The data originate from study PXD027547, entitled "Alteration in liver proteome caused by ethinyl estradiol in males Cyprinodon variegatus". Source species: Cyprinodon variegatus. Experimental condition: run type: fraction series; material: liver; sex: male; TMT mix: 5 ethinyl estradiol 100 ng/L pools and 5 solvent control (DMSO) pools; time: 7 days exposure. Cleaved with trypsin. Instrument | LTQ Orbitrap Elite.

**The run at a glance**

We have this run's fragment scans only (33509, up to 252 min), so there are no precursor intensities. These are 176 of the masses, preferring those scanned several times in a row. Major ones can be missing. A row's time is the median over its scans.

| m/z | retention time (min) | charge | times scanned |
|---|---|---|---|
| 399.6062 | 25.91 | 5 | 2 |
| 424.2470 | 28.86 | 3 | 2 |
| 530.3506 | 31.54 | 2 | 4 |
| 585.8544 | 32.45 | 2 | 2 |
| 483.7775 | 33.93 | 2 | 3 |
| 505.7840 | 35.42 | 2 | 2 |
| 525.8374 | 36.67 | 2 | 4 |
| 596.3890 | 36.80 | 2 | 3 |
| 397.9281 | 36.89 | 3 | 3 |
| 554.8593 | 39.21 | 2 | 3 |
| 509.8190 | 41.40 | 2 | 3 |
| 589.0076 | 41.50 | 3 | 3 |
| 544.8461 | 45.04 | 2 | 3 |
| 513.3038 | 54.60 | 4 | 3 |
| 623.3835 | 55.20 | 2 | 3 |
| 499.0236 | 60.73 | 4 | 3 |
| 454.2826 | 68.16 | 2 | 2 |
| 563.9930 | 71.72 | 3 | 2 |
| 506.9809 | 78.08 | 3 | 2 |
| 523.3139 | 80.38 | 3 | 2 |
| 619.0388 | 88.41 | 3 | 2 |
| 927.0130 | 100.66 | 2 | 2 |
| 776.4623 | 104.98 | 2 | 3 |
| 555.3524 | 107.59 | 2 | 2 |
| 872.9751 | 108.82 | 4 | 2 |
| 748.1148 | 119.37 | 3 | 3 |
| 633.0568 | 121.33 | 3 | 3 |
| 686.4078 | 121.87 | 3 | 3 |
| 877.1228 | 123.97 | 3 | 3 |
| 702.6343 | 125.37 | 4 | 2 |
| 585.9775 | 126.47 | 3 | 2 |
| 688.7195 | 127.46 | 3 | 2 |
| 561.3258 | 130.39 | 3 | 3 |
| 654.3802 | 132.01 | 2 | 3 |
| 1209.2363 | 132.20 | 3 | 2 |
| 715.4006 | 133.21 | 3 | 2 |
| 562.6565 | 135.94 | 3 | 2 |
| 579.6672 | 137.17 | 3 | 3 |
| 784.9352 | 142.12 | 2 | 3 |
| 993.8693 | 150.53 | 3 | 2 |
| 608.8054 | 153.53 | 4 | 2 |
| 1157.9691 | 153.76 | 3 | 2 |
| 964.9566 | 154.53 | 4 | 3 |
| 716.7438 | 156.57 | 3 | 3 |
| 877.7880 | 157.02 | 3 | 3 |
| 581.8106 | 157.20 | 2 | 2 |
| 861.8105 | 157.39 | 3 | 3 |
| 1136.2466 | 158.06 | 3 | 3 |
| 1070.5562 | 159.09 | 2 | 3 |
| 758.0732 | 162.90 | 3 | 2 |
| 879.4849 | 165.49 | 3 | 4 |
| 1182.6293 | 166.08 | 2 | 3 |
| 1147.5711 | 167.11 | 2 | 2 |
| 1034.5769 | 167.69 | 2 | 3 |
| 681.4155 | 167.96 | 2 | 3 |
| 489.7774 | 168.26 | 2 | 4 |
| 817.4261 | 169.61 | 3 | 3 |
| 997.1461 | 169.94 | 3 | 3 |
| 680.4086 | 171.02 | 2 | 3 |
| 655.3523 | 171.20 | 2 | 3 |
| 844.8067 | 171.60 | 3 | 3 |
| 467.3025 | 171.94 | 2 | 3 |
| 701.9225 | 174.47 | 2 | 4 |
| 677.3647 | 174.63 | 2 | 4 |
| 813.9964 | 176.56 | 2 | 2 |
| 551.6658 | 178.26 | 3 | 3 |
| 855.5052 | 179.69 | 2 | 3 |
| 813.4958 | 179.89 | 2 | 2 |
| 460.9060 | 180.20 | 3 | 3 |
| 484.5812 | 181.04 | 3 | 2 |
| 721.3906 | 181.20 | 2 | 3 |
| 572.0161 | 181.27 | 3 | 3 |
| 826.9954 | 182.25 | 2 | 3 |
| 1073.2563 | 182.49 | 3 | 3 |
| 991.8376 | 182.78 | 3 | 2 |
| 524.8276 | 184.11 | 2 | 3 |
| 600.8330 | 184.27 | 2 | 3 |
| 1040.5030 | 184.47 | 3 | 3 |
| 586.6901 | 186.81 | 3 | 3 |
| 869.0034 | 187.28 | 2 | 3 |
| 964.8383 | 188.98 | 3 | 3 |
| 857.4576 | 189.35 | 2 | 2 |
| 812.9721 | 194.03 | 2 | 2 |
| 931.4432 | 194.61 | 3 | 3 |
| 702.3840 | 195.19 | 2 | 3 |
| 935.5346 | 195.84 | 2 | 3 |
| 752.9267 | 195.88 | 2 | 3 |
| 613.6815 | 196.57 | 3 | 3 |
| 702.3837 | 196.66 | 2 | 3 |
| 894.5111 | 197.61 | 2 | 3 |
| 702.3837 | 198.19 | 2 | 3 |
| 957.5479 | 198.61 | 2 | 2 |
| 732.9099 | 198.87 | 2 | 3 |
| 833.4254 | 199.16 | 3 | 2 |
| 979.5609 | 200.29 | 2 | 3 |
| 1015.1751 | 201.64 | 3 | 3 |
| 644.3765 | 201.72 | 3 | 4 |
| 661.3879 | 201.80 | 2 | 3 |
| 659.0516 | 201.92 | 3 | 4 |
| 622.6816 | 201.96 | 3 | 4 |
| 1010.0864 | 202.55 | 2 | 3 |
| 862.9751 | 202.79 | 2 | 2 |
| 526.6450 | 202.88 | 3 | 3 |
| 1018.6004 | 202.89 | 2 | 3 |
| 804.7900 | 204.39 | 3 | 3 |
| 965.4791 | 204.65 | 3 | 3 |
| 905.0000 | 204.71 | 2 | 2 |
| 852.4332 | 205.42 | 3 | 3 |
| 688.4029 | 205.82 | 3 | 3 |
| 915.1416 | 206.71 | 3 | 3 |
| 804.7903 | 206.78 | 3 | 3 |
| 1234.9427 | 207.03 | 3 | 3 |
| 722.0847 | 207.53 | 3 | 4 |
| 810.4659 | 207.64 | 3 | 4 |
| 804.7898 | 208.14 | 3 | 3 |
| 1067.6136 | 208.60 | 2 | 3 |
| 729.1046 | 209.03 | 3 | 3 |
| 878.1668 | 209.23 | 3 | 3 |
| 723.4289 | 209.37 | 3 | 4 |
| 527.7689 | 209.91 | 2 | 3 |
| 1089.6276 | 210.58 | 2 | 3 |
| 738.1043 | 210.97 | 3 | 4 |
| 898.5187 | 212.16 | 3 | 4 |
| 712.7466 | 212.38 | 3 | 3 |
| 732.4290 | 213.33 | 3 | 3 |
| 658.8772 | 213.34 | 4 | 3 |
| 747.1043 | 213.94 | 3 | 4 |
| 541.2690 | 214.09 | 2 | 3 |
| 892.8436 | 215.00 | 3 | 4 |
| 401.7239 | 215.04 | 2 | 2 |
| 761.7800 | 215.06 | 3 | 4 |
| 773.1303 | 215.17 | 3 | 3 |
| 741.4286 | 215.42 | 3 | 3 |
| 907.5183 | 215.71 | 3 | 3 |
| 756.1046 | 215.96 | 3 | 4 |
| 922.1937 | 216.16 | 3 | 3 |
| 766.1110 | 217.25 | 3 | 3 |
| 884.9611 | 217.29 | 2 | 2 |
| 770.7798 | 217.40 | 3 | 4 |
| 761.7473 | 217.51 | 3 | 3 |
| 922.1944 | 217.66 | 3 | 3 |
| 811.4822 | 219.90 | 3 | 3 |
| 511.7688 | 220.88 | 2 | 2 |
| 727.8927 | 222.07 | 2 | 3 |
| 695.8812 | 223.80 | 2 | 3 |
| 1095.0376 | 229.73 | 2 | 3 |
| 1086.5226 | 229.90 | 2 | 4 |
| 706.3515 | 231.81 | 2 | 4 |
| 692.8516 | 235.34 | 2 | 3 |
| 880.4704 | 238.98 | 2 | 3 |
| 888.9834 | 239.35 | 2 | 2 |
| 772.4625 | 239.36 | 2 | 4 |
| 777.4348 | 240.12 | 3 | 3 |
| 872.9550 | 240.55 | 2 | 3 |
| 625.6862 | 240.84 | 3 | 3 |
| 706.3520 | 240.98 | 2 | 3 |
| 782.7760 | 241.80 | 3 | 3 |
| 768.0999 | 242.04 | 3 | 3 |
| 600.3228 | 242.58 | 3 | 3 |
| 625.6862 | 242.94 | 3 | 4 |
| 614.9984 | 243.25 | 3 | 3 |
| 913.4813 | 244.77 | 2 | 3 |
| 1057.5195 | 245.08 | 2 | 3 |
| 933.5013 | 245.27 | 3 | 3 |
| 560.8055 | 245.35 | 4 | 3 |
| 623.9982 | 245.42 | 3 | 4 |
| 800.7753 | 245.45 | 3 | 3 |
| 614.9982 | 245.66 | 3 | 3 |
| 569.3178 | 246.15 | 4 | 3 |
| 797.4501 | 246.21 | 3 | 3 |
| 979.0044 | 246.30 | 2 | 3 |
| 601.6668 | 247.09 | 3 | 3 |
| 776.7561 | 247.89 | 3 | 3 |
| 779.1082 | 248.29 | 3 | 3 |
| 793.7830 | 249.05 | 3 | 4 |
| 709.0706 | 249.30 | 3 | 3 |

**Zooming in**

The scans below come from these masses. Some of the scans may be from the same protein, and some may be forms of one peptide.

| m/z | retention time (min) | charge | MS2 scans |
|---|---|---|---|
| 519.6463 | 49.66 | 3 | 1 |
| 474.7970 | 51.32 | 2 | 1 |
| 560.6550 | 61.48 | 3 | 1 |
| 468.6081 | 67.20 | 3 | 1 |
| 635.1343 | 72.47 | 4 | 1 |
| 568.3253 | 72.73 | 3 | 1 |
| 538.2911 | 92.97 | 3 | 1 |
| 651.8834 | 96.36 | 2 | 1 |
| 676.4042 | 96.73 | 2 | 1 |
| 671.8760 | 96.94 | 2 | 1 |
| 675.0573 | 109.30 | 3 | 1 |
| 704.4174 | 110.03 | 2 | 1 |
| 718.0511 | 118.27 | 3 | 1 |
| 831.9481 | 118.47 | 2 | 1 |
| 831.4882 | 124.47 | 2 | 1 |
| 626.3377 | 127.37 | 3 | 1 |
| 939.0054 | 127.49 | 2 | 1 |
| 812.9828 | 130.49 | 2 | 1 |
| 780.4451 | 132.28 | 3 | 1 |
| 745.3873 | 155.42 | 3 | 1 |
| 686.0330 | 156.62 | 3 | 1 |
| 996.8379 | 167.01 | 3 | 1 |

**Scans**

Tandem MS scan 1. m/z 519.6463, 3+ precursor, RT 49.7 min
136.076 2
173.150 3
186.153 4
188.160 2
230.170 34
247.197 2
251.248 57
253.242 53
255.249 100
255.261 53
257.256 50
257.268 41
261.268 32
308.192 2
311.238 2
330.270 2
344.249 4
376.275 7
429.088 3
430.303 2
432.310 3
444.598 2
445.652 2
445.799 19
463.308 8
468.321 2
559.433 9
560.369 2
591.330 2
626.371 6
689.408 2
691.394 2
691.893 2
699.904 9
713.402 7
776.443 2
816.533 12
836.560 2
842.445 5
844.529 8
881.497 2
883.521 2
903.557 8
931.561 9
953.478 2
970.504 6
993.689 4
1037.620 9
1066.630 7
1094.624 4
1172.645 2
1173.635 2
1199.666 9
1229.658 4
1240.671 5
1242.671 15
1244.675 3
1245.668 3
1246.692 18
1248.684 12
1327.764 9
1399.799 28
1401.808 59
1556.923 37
Explained peaks: 376.28 is y1, 463.31 is y2, 626.37 is y3, 713.40 is y4, 842.45 is y5, 970.50 is y6, 844.53 is b3, 931.56 is b4, 1094.62 is b5, 591.33 is b6++, 953.48 is y6-NH3, 559.43 is a1, 816.53 is a3, 1066.63 is a5, 1556.92 is parent, 136.08 is imm. Y, 230.17 is cleaved tag
Putative peptide: [+229.1629]-K[+229.1629]QESYSK[+229.1629]
How sure: strong
From: Desmoplakin a (A0A3Q2DHX6)

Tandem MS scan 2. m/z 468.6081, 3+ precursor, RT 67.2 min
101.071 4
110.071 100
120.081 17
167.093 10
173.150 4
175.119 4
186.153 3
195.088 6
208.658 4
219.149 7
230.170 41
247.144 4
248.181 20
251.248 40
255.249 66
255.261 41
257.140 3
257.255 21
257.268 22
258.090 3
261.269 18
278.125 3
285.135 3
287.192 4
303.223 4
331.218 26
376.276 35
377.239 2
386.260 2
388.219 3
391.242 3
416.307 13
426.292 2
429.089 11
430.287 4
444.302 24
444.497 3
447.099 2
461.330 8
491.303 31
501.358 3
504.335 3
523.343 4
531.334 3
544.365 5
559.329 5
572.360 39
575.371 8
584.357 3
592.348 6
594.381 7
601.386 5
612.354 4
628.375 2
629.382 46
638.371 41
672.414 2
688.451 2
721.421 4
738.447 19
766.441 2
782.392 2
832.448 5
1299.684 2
Explained peaks: 376.28 is y1, 491.30 is y2, 638.37 is y3, 388.22 is y4++, 832.45 is y5, 331.22 is b1, 444.30 is b2, 572.36 is b3, 629.38 is b4, 766.44 is b5, 426.29 is b2-H2O, 612.35 is b4-NH3, 303.22 is a1, 416.31 is a2, 544.37 is a3, 601.39 is a4, 738.45 is a5, 167.09 is internal GH-CO, 195.09 is internal GH, 257.14 is internal HF-CO, 285.14 is internal HF, 101.07 is imm. Q, 110.07 is imm. H, 120.08 is imm. F, 230.17 is cleaved tag
Putative peptide: [+229.1629]-TIQGHFDK[+229.1629]
How sure: very strong
From: Desmoplakin a (A0A3Q2DHX6)

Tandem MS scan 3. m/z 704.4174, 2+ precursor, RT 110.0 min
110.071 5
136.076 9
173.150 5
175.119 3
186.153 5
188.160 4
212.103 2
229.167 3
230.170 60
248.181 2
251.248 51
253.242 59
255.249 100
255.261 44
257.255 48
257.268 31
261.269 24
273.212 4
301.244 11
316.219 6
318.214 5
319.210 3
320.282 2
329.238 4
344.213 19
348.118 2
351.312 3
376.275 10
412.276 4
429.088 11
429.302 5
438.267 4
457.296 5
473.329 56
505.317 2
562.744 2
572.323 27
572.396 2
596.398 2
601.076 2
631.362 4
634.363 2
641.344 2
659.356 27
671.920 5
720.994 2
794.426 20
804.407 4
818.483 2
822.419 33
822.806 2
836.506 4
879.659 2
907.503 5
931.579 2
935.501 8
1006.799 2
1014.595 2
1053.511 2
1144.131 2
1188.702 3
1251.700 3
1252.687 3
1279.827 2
Explained peaks: 376.28 is y1, 473.33 is y2, 836.51 is y5, 344.21 is b1, 457.30 is b2, 572.32 is b3, 659.36 is b4, 822.42 is b5, 935.50 is b6, 641.34 is b4-H2O, 804.41 is b5-H2O, 316.22 is a1, 429.30 is a2, 631.36 is a4, 794.43 is a5, 907.50 is a6, 136.08 is imm. Y, 230.17 is cleaved tag
Putative peptide: [+229.1629]-NIDSYIPK[+229.1629]
How sure: very strong
From: Desmoplakin a (A0A3Q2DHX6)

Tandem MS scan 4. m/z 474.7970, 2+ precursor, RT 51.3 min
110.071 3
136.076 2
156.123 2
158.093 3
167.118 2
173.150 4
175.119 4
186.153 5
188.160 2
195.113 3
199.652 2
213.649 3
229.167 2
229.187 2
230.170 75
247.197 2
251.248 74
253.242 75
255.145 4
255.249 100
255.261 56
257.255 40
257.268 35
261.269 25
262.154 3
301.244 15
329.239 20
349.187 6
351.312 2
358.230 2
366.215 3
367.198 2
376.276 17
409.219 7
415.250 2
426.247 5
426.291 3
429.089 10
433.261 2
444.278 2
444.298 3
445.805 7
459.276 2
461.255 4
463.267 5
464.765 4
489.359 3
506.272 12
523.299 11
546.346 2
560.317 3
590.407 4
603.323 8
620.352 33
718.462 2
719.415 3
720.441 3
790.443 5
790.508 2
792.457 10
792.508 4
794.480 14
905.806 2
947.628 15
Explained peaks: 175.12 is y1, 426.25 is y4, 523.30 is y5, 262.15 is y5++, 620.35 is y6, 329.24 is b1, 426.29 is b2, 158.09 is y1-NH3, 255.15 is y2-NH3, 409.22 is y4-NH3, 506.27 is y5-NH3, 603.32 is y6-NH3, 301.24 is a1, 230.17 is cleaved tag
Putative peptide: [+229.1629]-VPPPGPR
How sure: very strong
From: NADH dehydrogenase [ubiquinone] flavoprotein 2, mitochondrial (A0A3Q2GAM0)

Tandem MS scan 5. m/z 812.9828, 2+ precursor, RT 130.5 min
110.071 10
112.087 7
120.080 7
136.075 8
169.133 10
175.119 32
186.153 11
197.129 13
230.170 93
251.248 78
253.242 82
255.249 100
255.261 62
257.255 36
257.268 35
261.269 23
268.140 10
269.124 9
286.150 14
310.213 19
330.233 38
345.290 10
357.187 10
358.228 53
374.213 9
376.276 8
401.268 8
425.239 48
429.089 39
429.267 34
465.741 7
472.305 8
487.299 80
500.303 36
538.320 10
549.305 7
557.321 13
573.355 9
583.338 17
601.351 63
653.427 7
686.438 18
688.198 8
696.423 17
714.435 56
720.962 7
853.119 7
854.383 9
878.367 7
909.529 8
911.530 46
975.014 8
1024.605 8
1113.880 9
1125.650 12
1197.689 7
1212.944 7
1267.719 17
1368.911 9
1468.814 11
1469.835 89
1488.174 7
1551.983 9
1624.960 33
Explained peaks: 175.12 is y1, 374.21 is y3, 487.30 is y4, 911.53 is y8, 1024.61 is y9, 1125.65 is y10, 1267.72 is y12, 358.23 is b1, 429.27 is b2, 500.30 is b3, 601.35 is b4, 714.44 is b5, 286.15 is y2-NH3, 357.19 is y3-NH3, 583.34 is b4-H2O, 696.42 is b5-H2O, 330.23 is a1, 401.27 is a2, 472.31 is a3, 573.36 is a4, 686.44 is a5, 1624.96 is parent, 310.21 is internal IPV, 425.24 is internal PVLD, 538.32 is internal PVLDL, 112.09 is imm. R-NH3, 230.17 is cleaved tag
Putative peptide: [+229.1629]-QAATIPVLDLAQR
How sure: very strong
From: NADH dehydrogenase [ubiquinone] flavoprotein 2, mitochondrial (A0A3Q2GAM0)

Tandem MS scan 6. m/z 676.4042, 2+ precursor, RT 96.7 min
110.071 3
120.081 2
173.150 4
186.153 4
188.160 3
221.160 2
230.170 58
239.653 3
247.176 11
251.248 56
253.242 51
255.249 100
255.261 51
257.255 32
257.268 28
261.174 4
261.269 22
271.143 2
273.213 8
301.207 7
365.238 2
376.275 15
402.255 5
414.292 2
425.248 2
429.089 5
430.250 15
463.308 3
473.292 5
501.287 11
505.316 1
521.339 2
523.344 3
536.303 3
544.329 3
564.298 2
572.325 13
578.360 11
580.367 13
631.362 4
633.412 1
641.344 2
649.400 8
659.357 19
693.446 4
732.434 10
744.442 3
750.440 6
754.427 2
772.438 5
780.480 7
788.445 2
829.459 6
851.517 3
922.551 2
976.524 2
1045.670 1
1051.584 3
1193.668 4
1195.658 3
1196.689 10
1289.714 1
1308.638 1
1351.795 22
Explained peaks: 376.28 is y1, 523.34 is y2, 580.37 is y3, 693.45 is y4, 780.48 is y5, 851.52 is y6, 922.55 is y7, 1051.58 is y8, 301.21 is b1, 430.25 is b2, 501.29 is b3, 572.33 is b4, 659.36 is b5, 772.44 is b6, 829.46 is b7, 976.52 is b8, 641.34 is b5-H2O, 754.43 is b6-H2O, 273.21 is a1, 402.26 is a2, 473.29 is a3, 544.33 is a4, 631.36 is a5, 744.44 is a6, 1351.80 is parent, 120.08 is imm. F, 230.17 is cleaved tag
Putative peptide: [+229.1629]-AEAASIGFK[+229.1629]
How sure: very strong
From: Desmoplakin a (A0A3Q2DHX6)

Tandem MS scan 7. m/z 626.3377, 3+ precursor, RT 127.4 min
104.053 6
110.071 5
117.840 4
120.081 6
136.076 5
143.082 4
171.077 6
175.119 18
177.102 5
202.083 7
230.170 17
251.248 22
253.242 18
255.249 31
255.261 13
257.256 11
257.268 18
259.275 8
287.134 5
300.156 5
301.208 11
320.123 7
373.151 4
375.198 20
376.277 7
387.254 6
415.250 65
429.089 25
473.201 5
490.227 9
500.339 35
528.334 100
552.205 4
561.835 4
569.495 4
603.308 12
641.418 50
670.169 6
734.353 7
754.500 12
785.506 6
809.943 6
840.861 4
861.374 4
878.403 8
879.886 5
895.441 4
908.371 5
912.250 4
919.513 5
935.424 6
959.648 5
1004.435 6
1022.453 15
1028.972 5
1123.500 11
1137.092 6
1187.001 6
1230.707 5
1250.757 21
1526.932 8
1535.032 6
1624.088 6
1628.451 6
Explained peaks: 175.12 is y1, 375.20 is y3, 490.23 is y4, 603.31 is y5, 734.35 is y6, 878.40 is y8, 935.42 is y9, 1022.45 is y10, 1123.50 is y11, 301.21 is b1, 415.25 is b2, 528.33 is b3, 641.42 is b4, 754.50 is b5, 287.13 is y2-NH3, 473.20 is y4-NH3, 861.37 is y8-NH3, 1004.44 is y10-H2O, 387.25 is a2, 500.34 is a3, 202.08 is internal SGG, 300.16 is internal IDA, 104.05 is imm. M, 230.17 is cleaved tag
Putative peptide: [+229.1629]-ANIILTSGGSMIDAER
How sure: very strong
From: Desmoplakin a (A0A3Q2DHX6)

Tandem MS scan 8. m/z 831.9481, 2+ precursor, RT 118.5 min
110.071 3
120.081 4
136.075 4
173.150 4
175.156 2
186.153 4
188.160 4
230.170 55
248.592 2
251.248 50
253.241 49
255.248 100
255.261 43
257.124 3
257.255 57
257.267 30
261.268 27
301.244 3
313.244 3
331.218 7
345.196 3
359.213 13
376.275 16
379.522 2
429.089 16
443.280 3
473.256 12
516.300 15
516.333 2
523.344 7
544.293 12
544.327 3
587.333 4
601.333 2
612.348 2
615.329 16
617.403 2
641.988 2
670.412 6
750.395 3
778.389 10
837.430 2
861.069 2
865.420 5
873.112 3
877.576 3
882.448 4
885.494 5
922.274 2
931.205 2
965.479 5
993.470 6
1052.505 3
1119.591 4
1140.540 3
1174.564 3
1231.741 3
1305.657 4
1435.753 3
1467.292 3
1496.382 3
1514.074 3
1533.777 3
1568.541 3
Explained peaks: 376.28 is y1, 523.34 is y2, 670.41 is y3, 885.49 is y5, 1119.59 is y7, 359.21 is b1, 473.26 is b2, 544.29 is b3, 615.33 is b4, 778.39 is b5, 865.42 is b6, 993.47 is b7, 1140.54 is b8, 331.22 is a1, 516.30 is a3, 587.33 is a4, 750.40 is a5, 837.43 is a6, 257.12 is internal NAA, 120.08 is imm. F, 136.08 is imm. Y, 230.17 is cleaved tag
Putative peptide: [+229.1629]-ENAAYSQFFK[+229.1629]
How sure: very strong
From: Desmoplakin a (A0A3Q2DHX6)

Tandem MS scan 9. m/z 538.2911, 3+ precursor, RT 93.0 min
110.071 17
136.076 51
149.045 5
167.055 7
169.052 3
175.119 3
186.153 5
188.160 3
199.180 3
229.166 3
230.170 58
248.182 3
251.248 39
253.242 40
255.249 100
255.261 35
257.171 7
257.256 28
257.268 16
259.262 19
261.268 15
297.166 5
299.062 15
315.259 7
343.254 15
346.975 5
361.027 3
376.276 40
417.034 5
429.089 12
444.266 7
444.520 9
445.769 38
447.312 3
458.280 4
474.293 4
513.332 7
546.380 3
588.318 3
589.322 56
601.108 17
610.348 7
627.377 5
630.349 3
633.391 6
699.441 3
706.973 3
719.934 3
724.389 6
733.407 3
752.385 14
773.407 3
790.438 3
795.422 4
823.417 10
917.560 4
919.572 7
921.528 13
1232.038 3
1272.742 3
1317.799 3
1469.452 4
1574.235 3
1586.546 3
Explained peaks: 376.28 is y1, 513.33 is y2, 257.17 is y2++, 627.38 is y3, 790.44 is y4, 343.25 is b1, 474.29 is b2, 589.32 is b3, 752.39 is b4, 823.42 is b5, 610.35 is y3-NH3, 773.41 is y4-NH3, 315.26 is a1, 724.39 is a4, 795.42 is a5, 110.07 is imm. H, 136.08 is imm. Y, 230.17 is cleaved tag
Putative peptide: [+229.1629]-IMDYAYNHK[+229.1629]
How sure: very strong
From: Malic enzyme (A0A3Q2C6D4)

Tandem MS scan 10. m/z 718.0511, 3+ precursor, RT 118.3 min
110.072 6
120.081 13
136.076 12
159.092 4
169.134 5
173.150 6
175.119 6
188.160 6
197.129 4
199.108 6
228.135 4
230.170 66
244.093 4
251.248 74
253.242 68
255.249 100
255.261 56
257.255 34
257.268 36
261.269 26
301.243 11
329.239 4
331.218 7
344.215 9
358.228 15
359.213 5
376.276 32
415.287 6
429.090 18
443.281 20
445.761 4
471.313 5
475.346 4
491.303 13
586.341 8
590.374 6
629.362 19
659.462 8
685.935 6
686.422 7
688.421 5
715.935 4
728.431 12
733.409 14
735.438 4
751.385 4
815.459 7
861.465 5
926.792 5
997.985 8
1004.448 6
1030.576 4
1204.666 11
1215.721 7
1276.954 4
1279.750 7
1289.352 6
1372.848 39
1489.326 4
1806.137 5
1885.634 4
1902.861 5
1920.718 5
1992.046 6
Explained peaks: 376.28 is y1, 491.30 is y2, 590.37 is y3, 344.22 is b1, 443.28 is b2, 629.36 is b3, 728.43 is b4, 815.46 is b5, 415.29 is a2, 136.08 is imm. Y, 159.09 is imm. W, 230.17 is cleaved tag
Putative peptide: [+229.1629]-NVWVSYSSSPEPVDK[+229.1629]
How sure: very strong
From: Rapunzel 4 (A0A3Q2CU70)

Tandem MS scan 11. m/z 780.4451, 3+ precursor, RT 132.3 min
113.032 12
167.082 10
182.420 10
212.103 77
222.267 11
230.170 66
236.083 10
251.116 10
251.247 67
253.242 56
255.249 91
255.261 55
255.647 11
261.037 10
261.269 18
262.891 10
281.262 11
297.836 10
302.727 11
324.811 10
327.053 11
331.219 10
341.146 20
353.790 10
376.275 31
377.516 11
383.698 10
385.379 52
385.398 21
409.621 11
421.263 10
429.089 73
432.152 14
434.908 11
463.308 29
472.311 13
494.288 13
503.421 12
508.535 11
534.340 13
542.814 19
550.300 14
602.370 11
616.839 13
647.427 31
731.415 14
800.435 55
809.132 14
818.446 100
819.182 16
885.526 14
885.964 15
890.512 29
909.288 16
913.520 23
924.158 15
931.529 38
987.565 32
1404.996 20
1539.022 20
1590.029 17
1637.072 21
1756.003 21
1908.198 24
Explained peaks: 376.28 is y1, 463.31 is y2, 534.34 is y3, 647.43 is y4, 890.51 is y7, 987.57 is y8, 494.29 is y8++, 542.81 is y9++, 331.22 is b1, 602.37 is b4, 731.42 is b5, 818.45 is b6, 931.53 is b7, 800.44 is b6-H2O, 913.52 is b7-H2O, 212.10 is internal PGG, 341.15 is internal PGGE, 230.17 is cleaved tag
Putative peptide: [+229.1629]-TLASESIPNLPPGGELASK[+229.1629]
How sure: very strong
From: Protein phosphatase 1A (A0A3Q2CL61)

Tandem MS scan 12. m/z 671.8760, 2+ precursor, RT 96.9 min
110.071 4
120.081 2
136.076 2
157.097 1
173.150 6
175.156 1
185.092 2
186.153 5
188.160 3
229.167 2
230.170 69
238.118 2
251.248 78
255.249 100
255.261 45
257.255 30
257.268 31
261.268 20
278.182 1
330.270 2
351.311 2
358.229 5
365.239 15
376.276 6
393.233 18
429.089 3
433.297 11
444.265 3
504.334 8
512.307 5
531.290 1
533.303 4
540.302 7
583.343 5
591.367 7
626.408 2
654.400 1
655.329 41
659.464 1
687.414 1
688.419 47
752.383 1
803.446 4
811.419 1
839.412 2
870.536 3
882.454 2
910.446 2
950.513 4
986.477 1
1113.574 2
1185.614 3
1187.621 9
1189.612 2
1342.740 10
Explained peaks: 376.28 is y1, 433.30 is y2, 504.33 is y3, 591.37 is y4, 688.42 is y5, 803.45 is y6, 950.51 is y7, 393.23 is b1, 540.30 is b2, 655.33 is b3, 752.38 is b4, 839.41 is b5, 910.45 is b6, 365.24 is a1, 512.31 is a2, 811.42 is a5, 882.45 is a6, 1342.74 is parent, 120.08 is imm. F, 136.08 is imm. Y, 230.17 is cleaved tag
Putative peptide: [+229.1629]-YFDPSAGK[+229.1629]
How sure: very strong
From: Eukaryotic translation elongation factor 2b (A0A3Q2DAR4)

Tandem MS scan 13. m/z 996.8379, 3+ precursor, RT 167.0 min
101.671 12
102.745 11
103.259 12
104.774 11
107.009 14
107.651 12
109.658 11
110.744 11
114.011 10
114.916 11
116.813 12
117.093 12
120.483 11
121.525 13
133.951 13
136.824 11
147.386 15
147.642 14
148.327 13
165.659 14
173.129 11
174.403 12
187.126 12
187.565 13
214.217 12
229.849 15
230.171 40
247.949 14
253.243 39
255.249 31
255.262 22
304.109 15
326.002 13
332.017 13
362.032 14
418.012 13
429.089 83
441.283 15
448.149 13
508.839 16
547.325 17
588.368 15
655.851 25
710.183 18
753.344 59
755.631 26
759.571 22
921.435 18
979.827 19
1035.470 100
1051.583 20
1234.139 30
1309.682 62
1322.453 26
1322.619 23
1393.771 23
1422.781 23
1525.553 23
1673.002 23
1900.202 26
Explained peaks: 1309.68 is y13, 753.34 is b4, 921.44 is b6, 1035.47 is b8, 230.17 is cleaved tag
Putative peptide: [+229.1629]-FSC[+57.0215]EPAGGLTSLTEPPTGPGFGVRPDL
How sure: weak
From: NADH dehydrogenase [ubiquinone] flavoprotein 2, mitochondrial (A0A3Q2GAM0), if the peptide is right

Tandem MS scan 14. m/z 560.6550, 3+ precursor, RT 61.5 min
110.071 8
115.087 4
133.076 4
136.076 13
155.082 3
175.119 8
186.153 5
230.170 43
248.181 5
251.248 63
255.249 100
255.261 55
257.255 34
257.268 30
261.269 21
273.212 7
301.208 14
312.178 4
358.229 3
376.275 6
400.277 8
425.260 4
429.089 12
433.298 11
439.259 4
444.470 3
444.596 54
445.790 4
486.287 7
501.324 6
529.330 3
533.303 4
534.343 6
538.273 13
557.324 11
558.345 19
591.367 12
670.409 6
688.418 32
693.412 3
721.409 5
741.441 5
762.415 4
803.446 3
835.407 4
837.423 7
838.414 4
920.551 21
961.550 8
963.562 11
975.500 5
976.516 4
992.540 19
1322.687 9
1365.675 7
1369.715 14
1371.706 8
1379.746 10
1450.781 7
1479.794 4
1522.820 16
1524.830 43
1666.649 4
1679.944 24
Explained peaks: 376.28 is y1, 433.30 is y2, 534.34 is y3, 591.37 is y4, 688.42 is y5, 803.45 is y6, 1379.75 is y11, 301.21 is b1, 400.28 is b2, 501.32 is b3, 558.35 is b4, 721.41 is b5, 439.26 is b6++, 992.54 is b7, 670.41 is y5-H2O, 273.21 is a1, 693.41 is a5, 1679.94 is parent, 136.08 is imm. Y, 230.17 is cleaved tag
Putative peptide: [+229.1629]-AVTGYRDPGTGK[+229.1629]
How sure: very strong
From: Desmoplakin a (A0A3Q2DHX6)

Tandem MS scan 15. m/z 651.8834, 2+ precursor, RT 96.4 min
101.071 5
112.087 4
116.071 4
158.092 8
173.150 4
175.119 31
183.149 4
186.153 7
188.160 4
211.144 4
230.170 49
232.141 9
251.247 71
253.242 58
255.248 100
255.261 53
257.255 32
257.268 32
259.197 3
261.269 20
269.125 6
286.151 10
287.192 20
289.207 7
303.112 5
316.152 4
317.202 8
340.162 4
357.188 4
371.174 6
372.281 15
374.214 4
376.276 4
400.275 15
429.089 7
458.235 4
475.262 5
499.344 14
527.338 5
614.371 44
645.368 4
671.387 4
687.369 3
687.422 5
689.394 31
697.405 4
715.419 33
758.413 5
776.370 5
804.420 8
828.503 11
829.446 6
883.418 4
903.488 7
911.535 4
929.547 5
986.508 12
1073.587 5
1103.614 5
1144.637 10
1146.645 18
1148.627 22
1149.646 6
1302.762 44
Explained peaks: 175.12 is y1, 374.21 is y3, 475.26 is y4, 689.39 is y6, 804.42 is y7, 903.49 is y8, 287.19 is b1, 400.28 is b2, 499.34 is b3, 614.37 is b4, 715.42 is b5, 828.50 is b6, 929.55 is b7, 158.09 is y1-NH3, 286.15 is y2-NH3, 357.19 is y3-NH3, 458.24 is y4-NH3, 671.39 is y6-H2O, 697.41 is b5-H2O, 911.54 is b7-H2O, 259.20 is a1, 372.28 is a2, 687.42 is a5, 1302.76 is parent, 316.15 is internal VDT, 101.07 is imm. Q, 112.09 is imm. R-NH3, 230.17 is cleaved tag
Putative peptide: [+229.1629]-GIVDTITAQR
How sure: very strong
From: Desmoplakin a (A0A3Q2DHX6)

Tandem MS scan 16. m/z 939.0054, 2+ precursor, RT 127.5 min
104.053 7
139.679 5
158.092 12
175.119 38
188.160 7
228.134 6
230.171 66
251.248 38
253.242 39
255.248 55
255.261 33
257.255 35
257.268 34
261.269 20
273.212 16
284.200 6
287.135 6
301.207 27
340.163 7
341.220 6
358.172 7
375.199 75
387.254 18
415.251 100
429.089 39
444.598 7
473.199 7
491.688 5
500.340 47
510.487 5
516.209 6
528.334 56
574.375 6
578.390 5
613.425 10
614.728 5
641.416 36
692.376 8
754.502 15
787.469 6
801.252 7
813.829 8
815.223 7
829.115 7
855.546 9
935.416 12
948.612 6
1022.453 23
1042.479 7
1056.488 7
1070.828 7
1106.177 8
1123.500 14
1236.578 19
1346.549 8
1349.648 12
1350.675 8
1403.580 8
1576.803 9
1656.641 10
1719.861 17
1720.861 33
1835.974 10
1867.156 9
Same neutral mass as scan 7, in a different charge state and at about the same time. Recurring here: that scan's b3, b4, b5, y1, y3, y9, y10 and y11.
Explained peaks: 175.12 is y1, 375.20 is y3, 935.42 is y9, 1022.45 is y10, 1123.50 is y11, 1236.58 is y12, 1349.65 is y13, 1576.80 is y15, 301.21 is b1, 415.25 is b2, 528.33 is b3, 641.42 is b4, 754.50 is b5, 855.55 is b6, 158.09 is y1-NH3, 287.14 is y2-NH3, 358.17 is y3-NH3, 473.20 is y4-NH3, 273.21 is a1, 387.25 is a2, 500.34 is a3, 613.43 is a4, 228.13 is internal NI, 341.22 is internal NII, 104.05 is imm. M, 230.17 is cleaved tag
Putative peptide: [+229.1629]-ANIILTSGGSMIDAER
How sure: very strong
From: Desmoplakin a (A0A3Q2DHX6)

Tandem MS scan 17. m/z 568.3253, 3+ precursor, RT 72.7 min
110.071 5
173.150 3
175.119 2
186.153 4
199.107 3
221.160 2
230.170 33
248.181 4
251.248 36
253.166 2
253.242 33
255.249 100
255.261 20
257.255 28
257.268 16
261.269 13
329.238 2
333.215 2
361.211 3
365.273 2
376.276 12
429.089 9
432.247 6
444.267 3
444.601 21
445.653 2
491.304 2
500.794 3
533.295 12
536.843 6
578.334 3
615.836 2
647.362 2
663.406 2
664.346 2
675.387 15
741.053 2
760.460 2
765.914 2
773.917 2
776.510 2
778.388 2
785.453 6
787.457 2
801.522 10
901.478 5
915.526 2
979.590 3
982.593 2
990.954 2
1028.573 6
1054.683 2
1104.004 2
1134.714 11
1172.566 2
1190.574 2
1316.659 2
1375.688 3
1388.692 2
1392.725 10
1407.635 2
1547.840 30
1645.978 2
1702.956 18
Explained peaks: 376.28 is y1, 491.30 is y2, 578.33 is y3, 675.39 is y4, 901.48 is y6, 361.21 is b1, 432.25 is b2, 533.30 is b3, 1028.57 is b7, 664.35 is b10++, 785.45 is b5-NH3, 333.22 is a1, 1702.96 is parent, 230.17 is cleaved tag
Putative peptide: [+229.1629]-MATLRPEPSDK[+229.1629]
How sure: strong
From: Malic enzyme (A0A3Q2C6D4)

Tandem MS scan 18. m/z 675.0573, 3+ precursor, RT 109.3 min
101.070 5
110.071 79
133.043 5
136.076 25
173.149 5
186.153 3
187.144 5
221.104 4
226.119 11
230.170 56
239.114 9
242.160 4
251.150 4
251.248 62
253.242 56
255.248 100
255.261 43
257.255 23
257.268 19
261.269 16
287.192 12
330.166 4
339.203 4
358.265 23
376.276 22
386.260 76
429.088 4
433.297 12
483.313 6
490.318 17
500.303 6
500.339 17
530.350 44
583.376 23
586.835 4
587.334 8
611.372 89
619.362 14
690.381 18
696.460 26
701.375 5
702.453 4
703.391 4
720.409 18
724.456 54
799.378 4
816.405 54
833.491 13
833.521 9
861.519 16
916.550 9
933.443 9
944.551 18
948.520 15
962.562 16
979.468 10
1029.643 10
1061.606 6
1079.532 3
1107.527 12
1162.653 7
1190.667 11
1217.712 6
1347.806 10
Explained peaks: 376.28 is y1, 490.32 is y2, 619.36 is y3, 720.41 is y4, 833.49 is y5, 948.52 is y6, 1061.61 is y7, 1162.65 is y8, 287.19 is b1, 386.26 is b2, 483.31 is b3, 611.37 is b4, 724.46 is b5, 861.52 is b6, 962.56 is b7, 1190.67 is b9, 944.55 is b7-H2O, 586.84 is b9-H2O++, 358.27 is a2, 583.38 is a4, 696.46 is a5, 833.52 is a6, 221.10 is internal HT-H2O, 226.12 is internal PQ, 239.11 is internal HT, 251.15 is internal LH, 330.17 is internal TLD, 339.20 is internal PQL, 101.07 is imm. Q, 110.07 is imm. H, 230.17 is cleaved tag
Putative peptide: [+229.1629]-GVPQLHTLDLTENK[+229.1629]
How sure: very strong
From: LRRCT domain-containing protein (A0A3Q2G916)

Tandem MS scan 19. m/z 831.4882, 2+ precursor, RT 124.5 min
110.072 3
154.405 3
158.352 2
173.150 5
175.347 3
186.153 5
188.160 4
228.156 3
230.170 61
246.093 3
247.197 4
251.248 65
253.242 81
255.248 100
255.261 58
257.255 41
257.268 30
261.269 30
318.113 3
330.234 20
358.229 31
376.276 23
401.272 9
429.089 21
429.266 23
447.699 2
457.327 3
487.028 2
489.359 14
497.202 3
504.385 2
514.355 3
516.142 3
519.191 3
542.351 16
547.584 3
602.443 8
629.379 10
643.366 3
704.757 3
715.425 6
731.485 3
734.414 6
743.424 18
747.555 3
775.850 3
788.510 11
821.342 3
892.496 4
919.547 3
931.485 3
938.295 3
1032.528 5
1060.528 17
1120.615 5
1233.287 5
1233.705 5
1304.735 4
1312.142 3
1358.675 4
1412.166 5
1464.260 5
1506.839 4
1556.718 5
Explained peaks: 376.28 is y1, 489.36 is y2, 602.44 is y3, 731.49 is y4, 788.51 is y5, 919.55 is y6, 1120.62 is y8, 1233.71 is y9, 1304.74 is y10, 358.23 is b1, 429.27 is b2, 542.35 is b3, 629.38 is b4, 743.42 is b5, 931.49 is b7, 1060.53 is b8, 330.23 is a1, 401.27 is a2, 514.36 is a3, 715.43 is a5, 1032.53 is a8, 318.11 is internal MGE, 230.17 is cleaved tag
Putative peptide: [+229.1629]-QALSNMGEILK[+229.1629]
How sure: very strong
From: 2-iminobutanoate/2-iminopropanoate deaminase (A0A3Q2DJZ4)

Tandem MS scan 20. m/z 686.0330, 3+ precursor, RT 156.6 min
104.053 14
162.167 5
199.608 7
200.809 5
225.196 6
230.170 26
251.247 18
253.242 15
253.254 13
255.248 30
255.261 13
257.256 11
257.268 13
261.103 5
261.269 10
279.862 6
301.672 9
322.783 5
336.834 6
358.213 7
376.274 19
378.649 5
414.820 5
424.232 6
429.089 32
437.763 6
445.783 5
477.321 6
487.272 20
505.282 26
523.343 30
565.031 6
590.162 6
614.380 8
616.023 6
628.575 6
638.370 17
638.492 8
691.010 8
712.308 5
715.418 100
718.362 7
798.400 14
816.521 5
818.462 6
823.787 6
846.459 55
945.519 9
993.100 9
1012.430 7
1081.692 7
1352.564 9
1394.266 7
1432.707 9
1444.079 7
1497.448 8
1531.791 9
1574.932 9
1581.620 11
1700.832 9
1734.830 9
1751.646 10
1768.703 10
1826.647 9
Explained peaks: 376.27 is y1, 523.34 is y2, 638.37 is y3, 798.40 is y4, 505.28 is b3, 715.42 is b5, 846.46 is b6, 945.52 is b7, 487.27 is b3-H2O, 818.46 is a6, 104.05 is imm. M, 230.17 is cleaved tag
Putative peptide: [+229.1629]-STSPIMVEALC[+57.0215]DFK[+229.1629]
How sure: very strong
From: Desmoplakin a (A0A3Q2DHX6)

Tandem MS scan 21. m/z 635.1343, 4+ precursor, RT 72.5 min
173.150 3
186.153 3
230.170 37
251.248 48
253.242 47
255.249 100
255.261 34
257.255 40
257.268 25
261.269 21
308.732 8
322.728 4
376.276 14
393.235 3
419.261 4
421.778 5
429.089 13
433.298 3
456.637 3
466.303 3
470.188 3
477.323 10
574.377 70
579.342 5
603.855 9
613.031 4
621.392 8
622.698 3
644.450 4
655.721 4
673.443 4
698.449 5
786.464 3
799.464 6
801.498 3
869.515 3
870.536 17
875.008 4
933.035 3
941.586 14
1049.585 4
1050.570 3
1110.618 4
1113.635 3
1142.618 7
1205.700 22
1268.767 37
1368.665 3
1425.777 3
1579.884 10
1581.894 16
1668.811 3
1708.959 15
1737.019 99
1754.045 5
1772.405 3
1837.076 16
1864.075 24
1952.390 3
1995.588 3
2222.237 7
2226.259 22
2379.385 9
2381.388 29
Explained peaks: 376.28 is y1, 477.32 is y2, 574.38 is y3, 673.44 is y4, 801.50 is y5, 1142.62 is y8, 644.45 is b2, 322.73 is b2++, 870.54 is b4, 941.59 is b5, 698.45 is b7++, 1737.02 is b10, 933.04 is b11++, 470.19 is internal PEDQ, 230.17 is cleaved tag
Putative peptide: [+229.1629]-GK[+229.1629]PEAPK[+229.1629]PEDQVPTK[+229.1629]
How sure: very strong
From: Desmoplakin a (A0A3Q2DHX6)

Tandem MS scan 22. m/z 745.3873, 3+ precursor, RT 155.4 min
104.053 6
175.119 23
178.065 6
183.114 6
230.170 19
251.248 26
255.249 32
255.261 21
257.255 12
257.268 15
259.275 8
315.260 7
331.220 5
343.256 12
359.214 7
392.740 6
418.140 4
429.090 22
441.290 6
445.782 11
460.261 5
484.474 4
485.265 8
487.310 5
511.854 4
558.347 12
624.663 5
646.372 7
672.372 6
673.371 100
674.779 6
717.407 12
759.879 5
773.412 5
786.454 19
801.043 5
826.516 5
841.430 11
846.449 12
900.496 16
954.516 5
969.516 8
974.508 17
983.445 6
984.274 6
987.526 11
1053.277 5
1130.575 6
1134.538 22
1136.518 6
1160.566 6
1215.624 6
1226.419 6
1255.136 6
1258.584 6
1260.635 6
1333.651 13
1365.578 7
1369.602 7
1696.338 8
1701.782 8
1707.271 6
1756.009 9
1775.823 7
Explained peaks: 175.12 is y1, 646.37 is y6, 717.41 is y7, 359.21 is y7++, 846.45 is y8, 974.51 is y9, 1134.54 is y10, 343.26 is b1, 487.31 is b3, 558.35 is b4, 673.37 is b5, 786.45 is b6, 900.50 is b7, 987.53 is b8, 1260.64 is b10, 441.29 is y4-NH3, 969.52 is b8-H2O, 315.26 is a1, 418.14 is internal C[+57.0215]QE, 104.05 is imm. M, 230.17 is cleaved tag
Putative peptide: [+229.1629]-ISGADINSIC[+57.0215]QEAGMLAVR
How sure: very strong
From: 26S proteasome regulatory subunit 6B (A0A3Q2FPU7)

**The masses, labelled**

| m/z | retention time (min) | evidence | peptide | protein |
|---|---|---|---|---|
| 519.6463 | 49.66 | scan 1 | [+229.1629]-K[+229.1629]QESYSK[+229.1629] | Desmoplakin a (A0A3Q2DHX6) |
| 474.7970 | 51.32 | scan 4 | [+229.1629]-VPPPGPR | NADH dehydrogenase [ubiquinone] flavoprotein 2, mitochondrial (A0A3Q2GAM0) |
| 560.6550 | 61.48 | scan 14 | [+229.1629]-AVTGYRDPGTGK[+229.1629] | Desmoplakin a (A0A3Q2DHX6) |
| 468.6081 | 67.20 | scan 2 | [+229.1629]-TIQGHFDK[+229.1629] | Desmoplakin a (A0A3Q2DHX6) |
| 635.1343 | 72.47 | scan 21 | [+229.1629]-GK[+229.1629]PEAPK[+229.1629]PEDQVPTK[+229.1629] | Desmoplakin a (A0A3Q2DHX6) |
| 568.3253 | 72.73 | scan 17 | [+229.1629]-MATLRPEPSDK[+229.1629] | Malic enzyme (A0A3Q2C6D4) |
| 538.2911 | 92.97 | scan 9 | [+229.1629]-IMDYAYNHK[+229.1629] | Malic enzyme (A0A3Q2C6D4) |
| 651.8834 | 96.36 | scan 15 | [+229.1629]-GIVDTITAQR | Desmoplakin a (A0A3Q2DHX6) |
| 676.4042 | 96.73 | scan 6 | [+229.1629]-AEAASIGFK[+229.1629] | Desmoplakin a (A0A3Q2DHX6) |
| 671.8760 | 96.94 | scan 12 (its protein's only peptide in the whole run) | [+229.1629]-YFDPSAGK[+229.1629] | Eukaryotic translation elongation factor 2b (A0A3Q2DAR4) (rests on one peptide) |
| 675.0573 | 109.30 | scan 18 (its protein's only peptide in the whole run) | [+229.1629]-GVPQLHTLDLTENK[+229.1629] | LRRCT domain-containing protein (A0A3Q2G916) (rests on one peptide) |
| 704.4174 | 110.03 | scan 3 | [+229.1629]-NIDSYIPK[+229.1629] | Desmoplakin a (A0A3Q2DHX6) |
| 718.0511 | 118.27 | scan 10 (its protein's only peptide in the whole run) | [+229.1629]-NVWVSYSSSPEPVDK[+229.1629] | Rapunzel 4 (A0A3Q2CU70) (rests on one peptide) |
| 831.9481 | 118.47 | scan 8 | [+229.1629]-ENAAYSQFFK[+229.1629] | Desmoplakin a (A0A3Q2DHX6) |
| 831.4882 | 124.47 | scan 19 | [+229.1629]-QALSNMGEILK[+229.1629] | 2-iminobutanoate/2-iminopropanoate deaminase (A0A3Q2DJZ4) |
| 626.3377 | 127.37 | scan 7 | [+229.1629]-ANIILTSGGSMIDAER | Desmoplakin a (A0A3Q2DHX6) |
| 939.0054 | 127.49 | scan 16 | [+229.1629]-ANIILTSGGSMIDAER | Desmoplakin a (A0A3Q2DHX6) |
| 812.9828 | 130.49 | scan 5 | [+229.1629]-QAATIPVLDLAQR | NADH dehydrogenase [ubiquinone] flavoprotein 2, mitochondrial (A0A3Q2GAM0) |
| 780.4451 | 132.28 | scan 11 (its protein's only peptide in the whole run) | [+229.1629]-TLASESIPNLPPGGELASK[+229.1629] | Protein phosphatase 1A (A0A3Q2CL61) (rests on one peptide) |
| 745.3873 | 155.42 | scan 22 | [+229.1629]-ISGADINSIC[+57.0215]QEAGMLAVR | 26S proteasome regulatory subunit 6B (A0A3Q2FPU7) |
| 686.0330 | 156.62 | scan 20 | [+229.1629]-STSPIMVEALC[+57.0215]DFK[+229.1629] | Desmoplakin a (A0A3Q2DHX6) |
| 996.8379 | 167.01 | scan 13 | [+229.1629]-FSC[+57.0215]EPAGGLTSLTEPPTGPGFGVRPDL (uncertain) | NADH dehydrogenase [ubiquinone] flavoprotein 2, mitochondrial (A0A3Q2GAM0), if the peptide is right |

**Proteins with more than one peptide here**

- Scans 1, 2, 3, 6, 7, 8, 14, 15, 16, 20 and 21: 10 peptides of Desmoplakin a (A0A3Q2DHX6). These scans cover residues 101-116, 299-313, 373-382, 456-469, 606-613, 633-647, 1487-1495, 1730-1741 and 2037-2046 of its 2255 residues.
- Scans 4 and 5: 2 peptides of NADH dehydrogenase [ubiquinone] flavoprotein 2, mitochondrial (A0A3Q2GAM0). These scans cover residues 71-83 and 208-214 of its 244 residues. Scan 13 may belong here too.
- Scans 9 and 17: 2 peptides of Malic enzyme (A0A3Q2C6D4). These scans cover residues 534-553 of its 588 residues.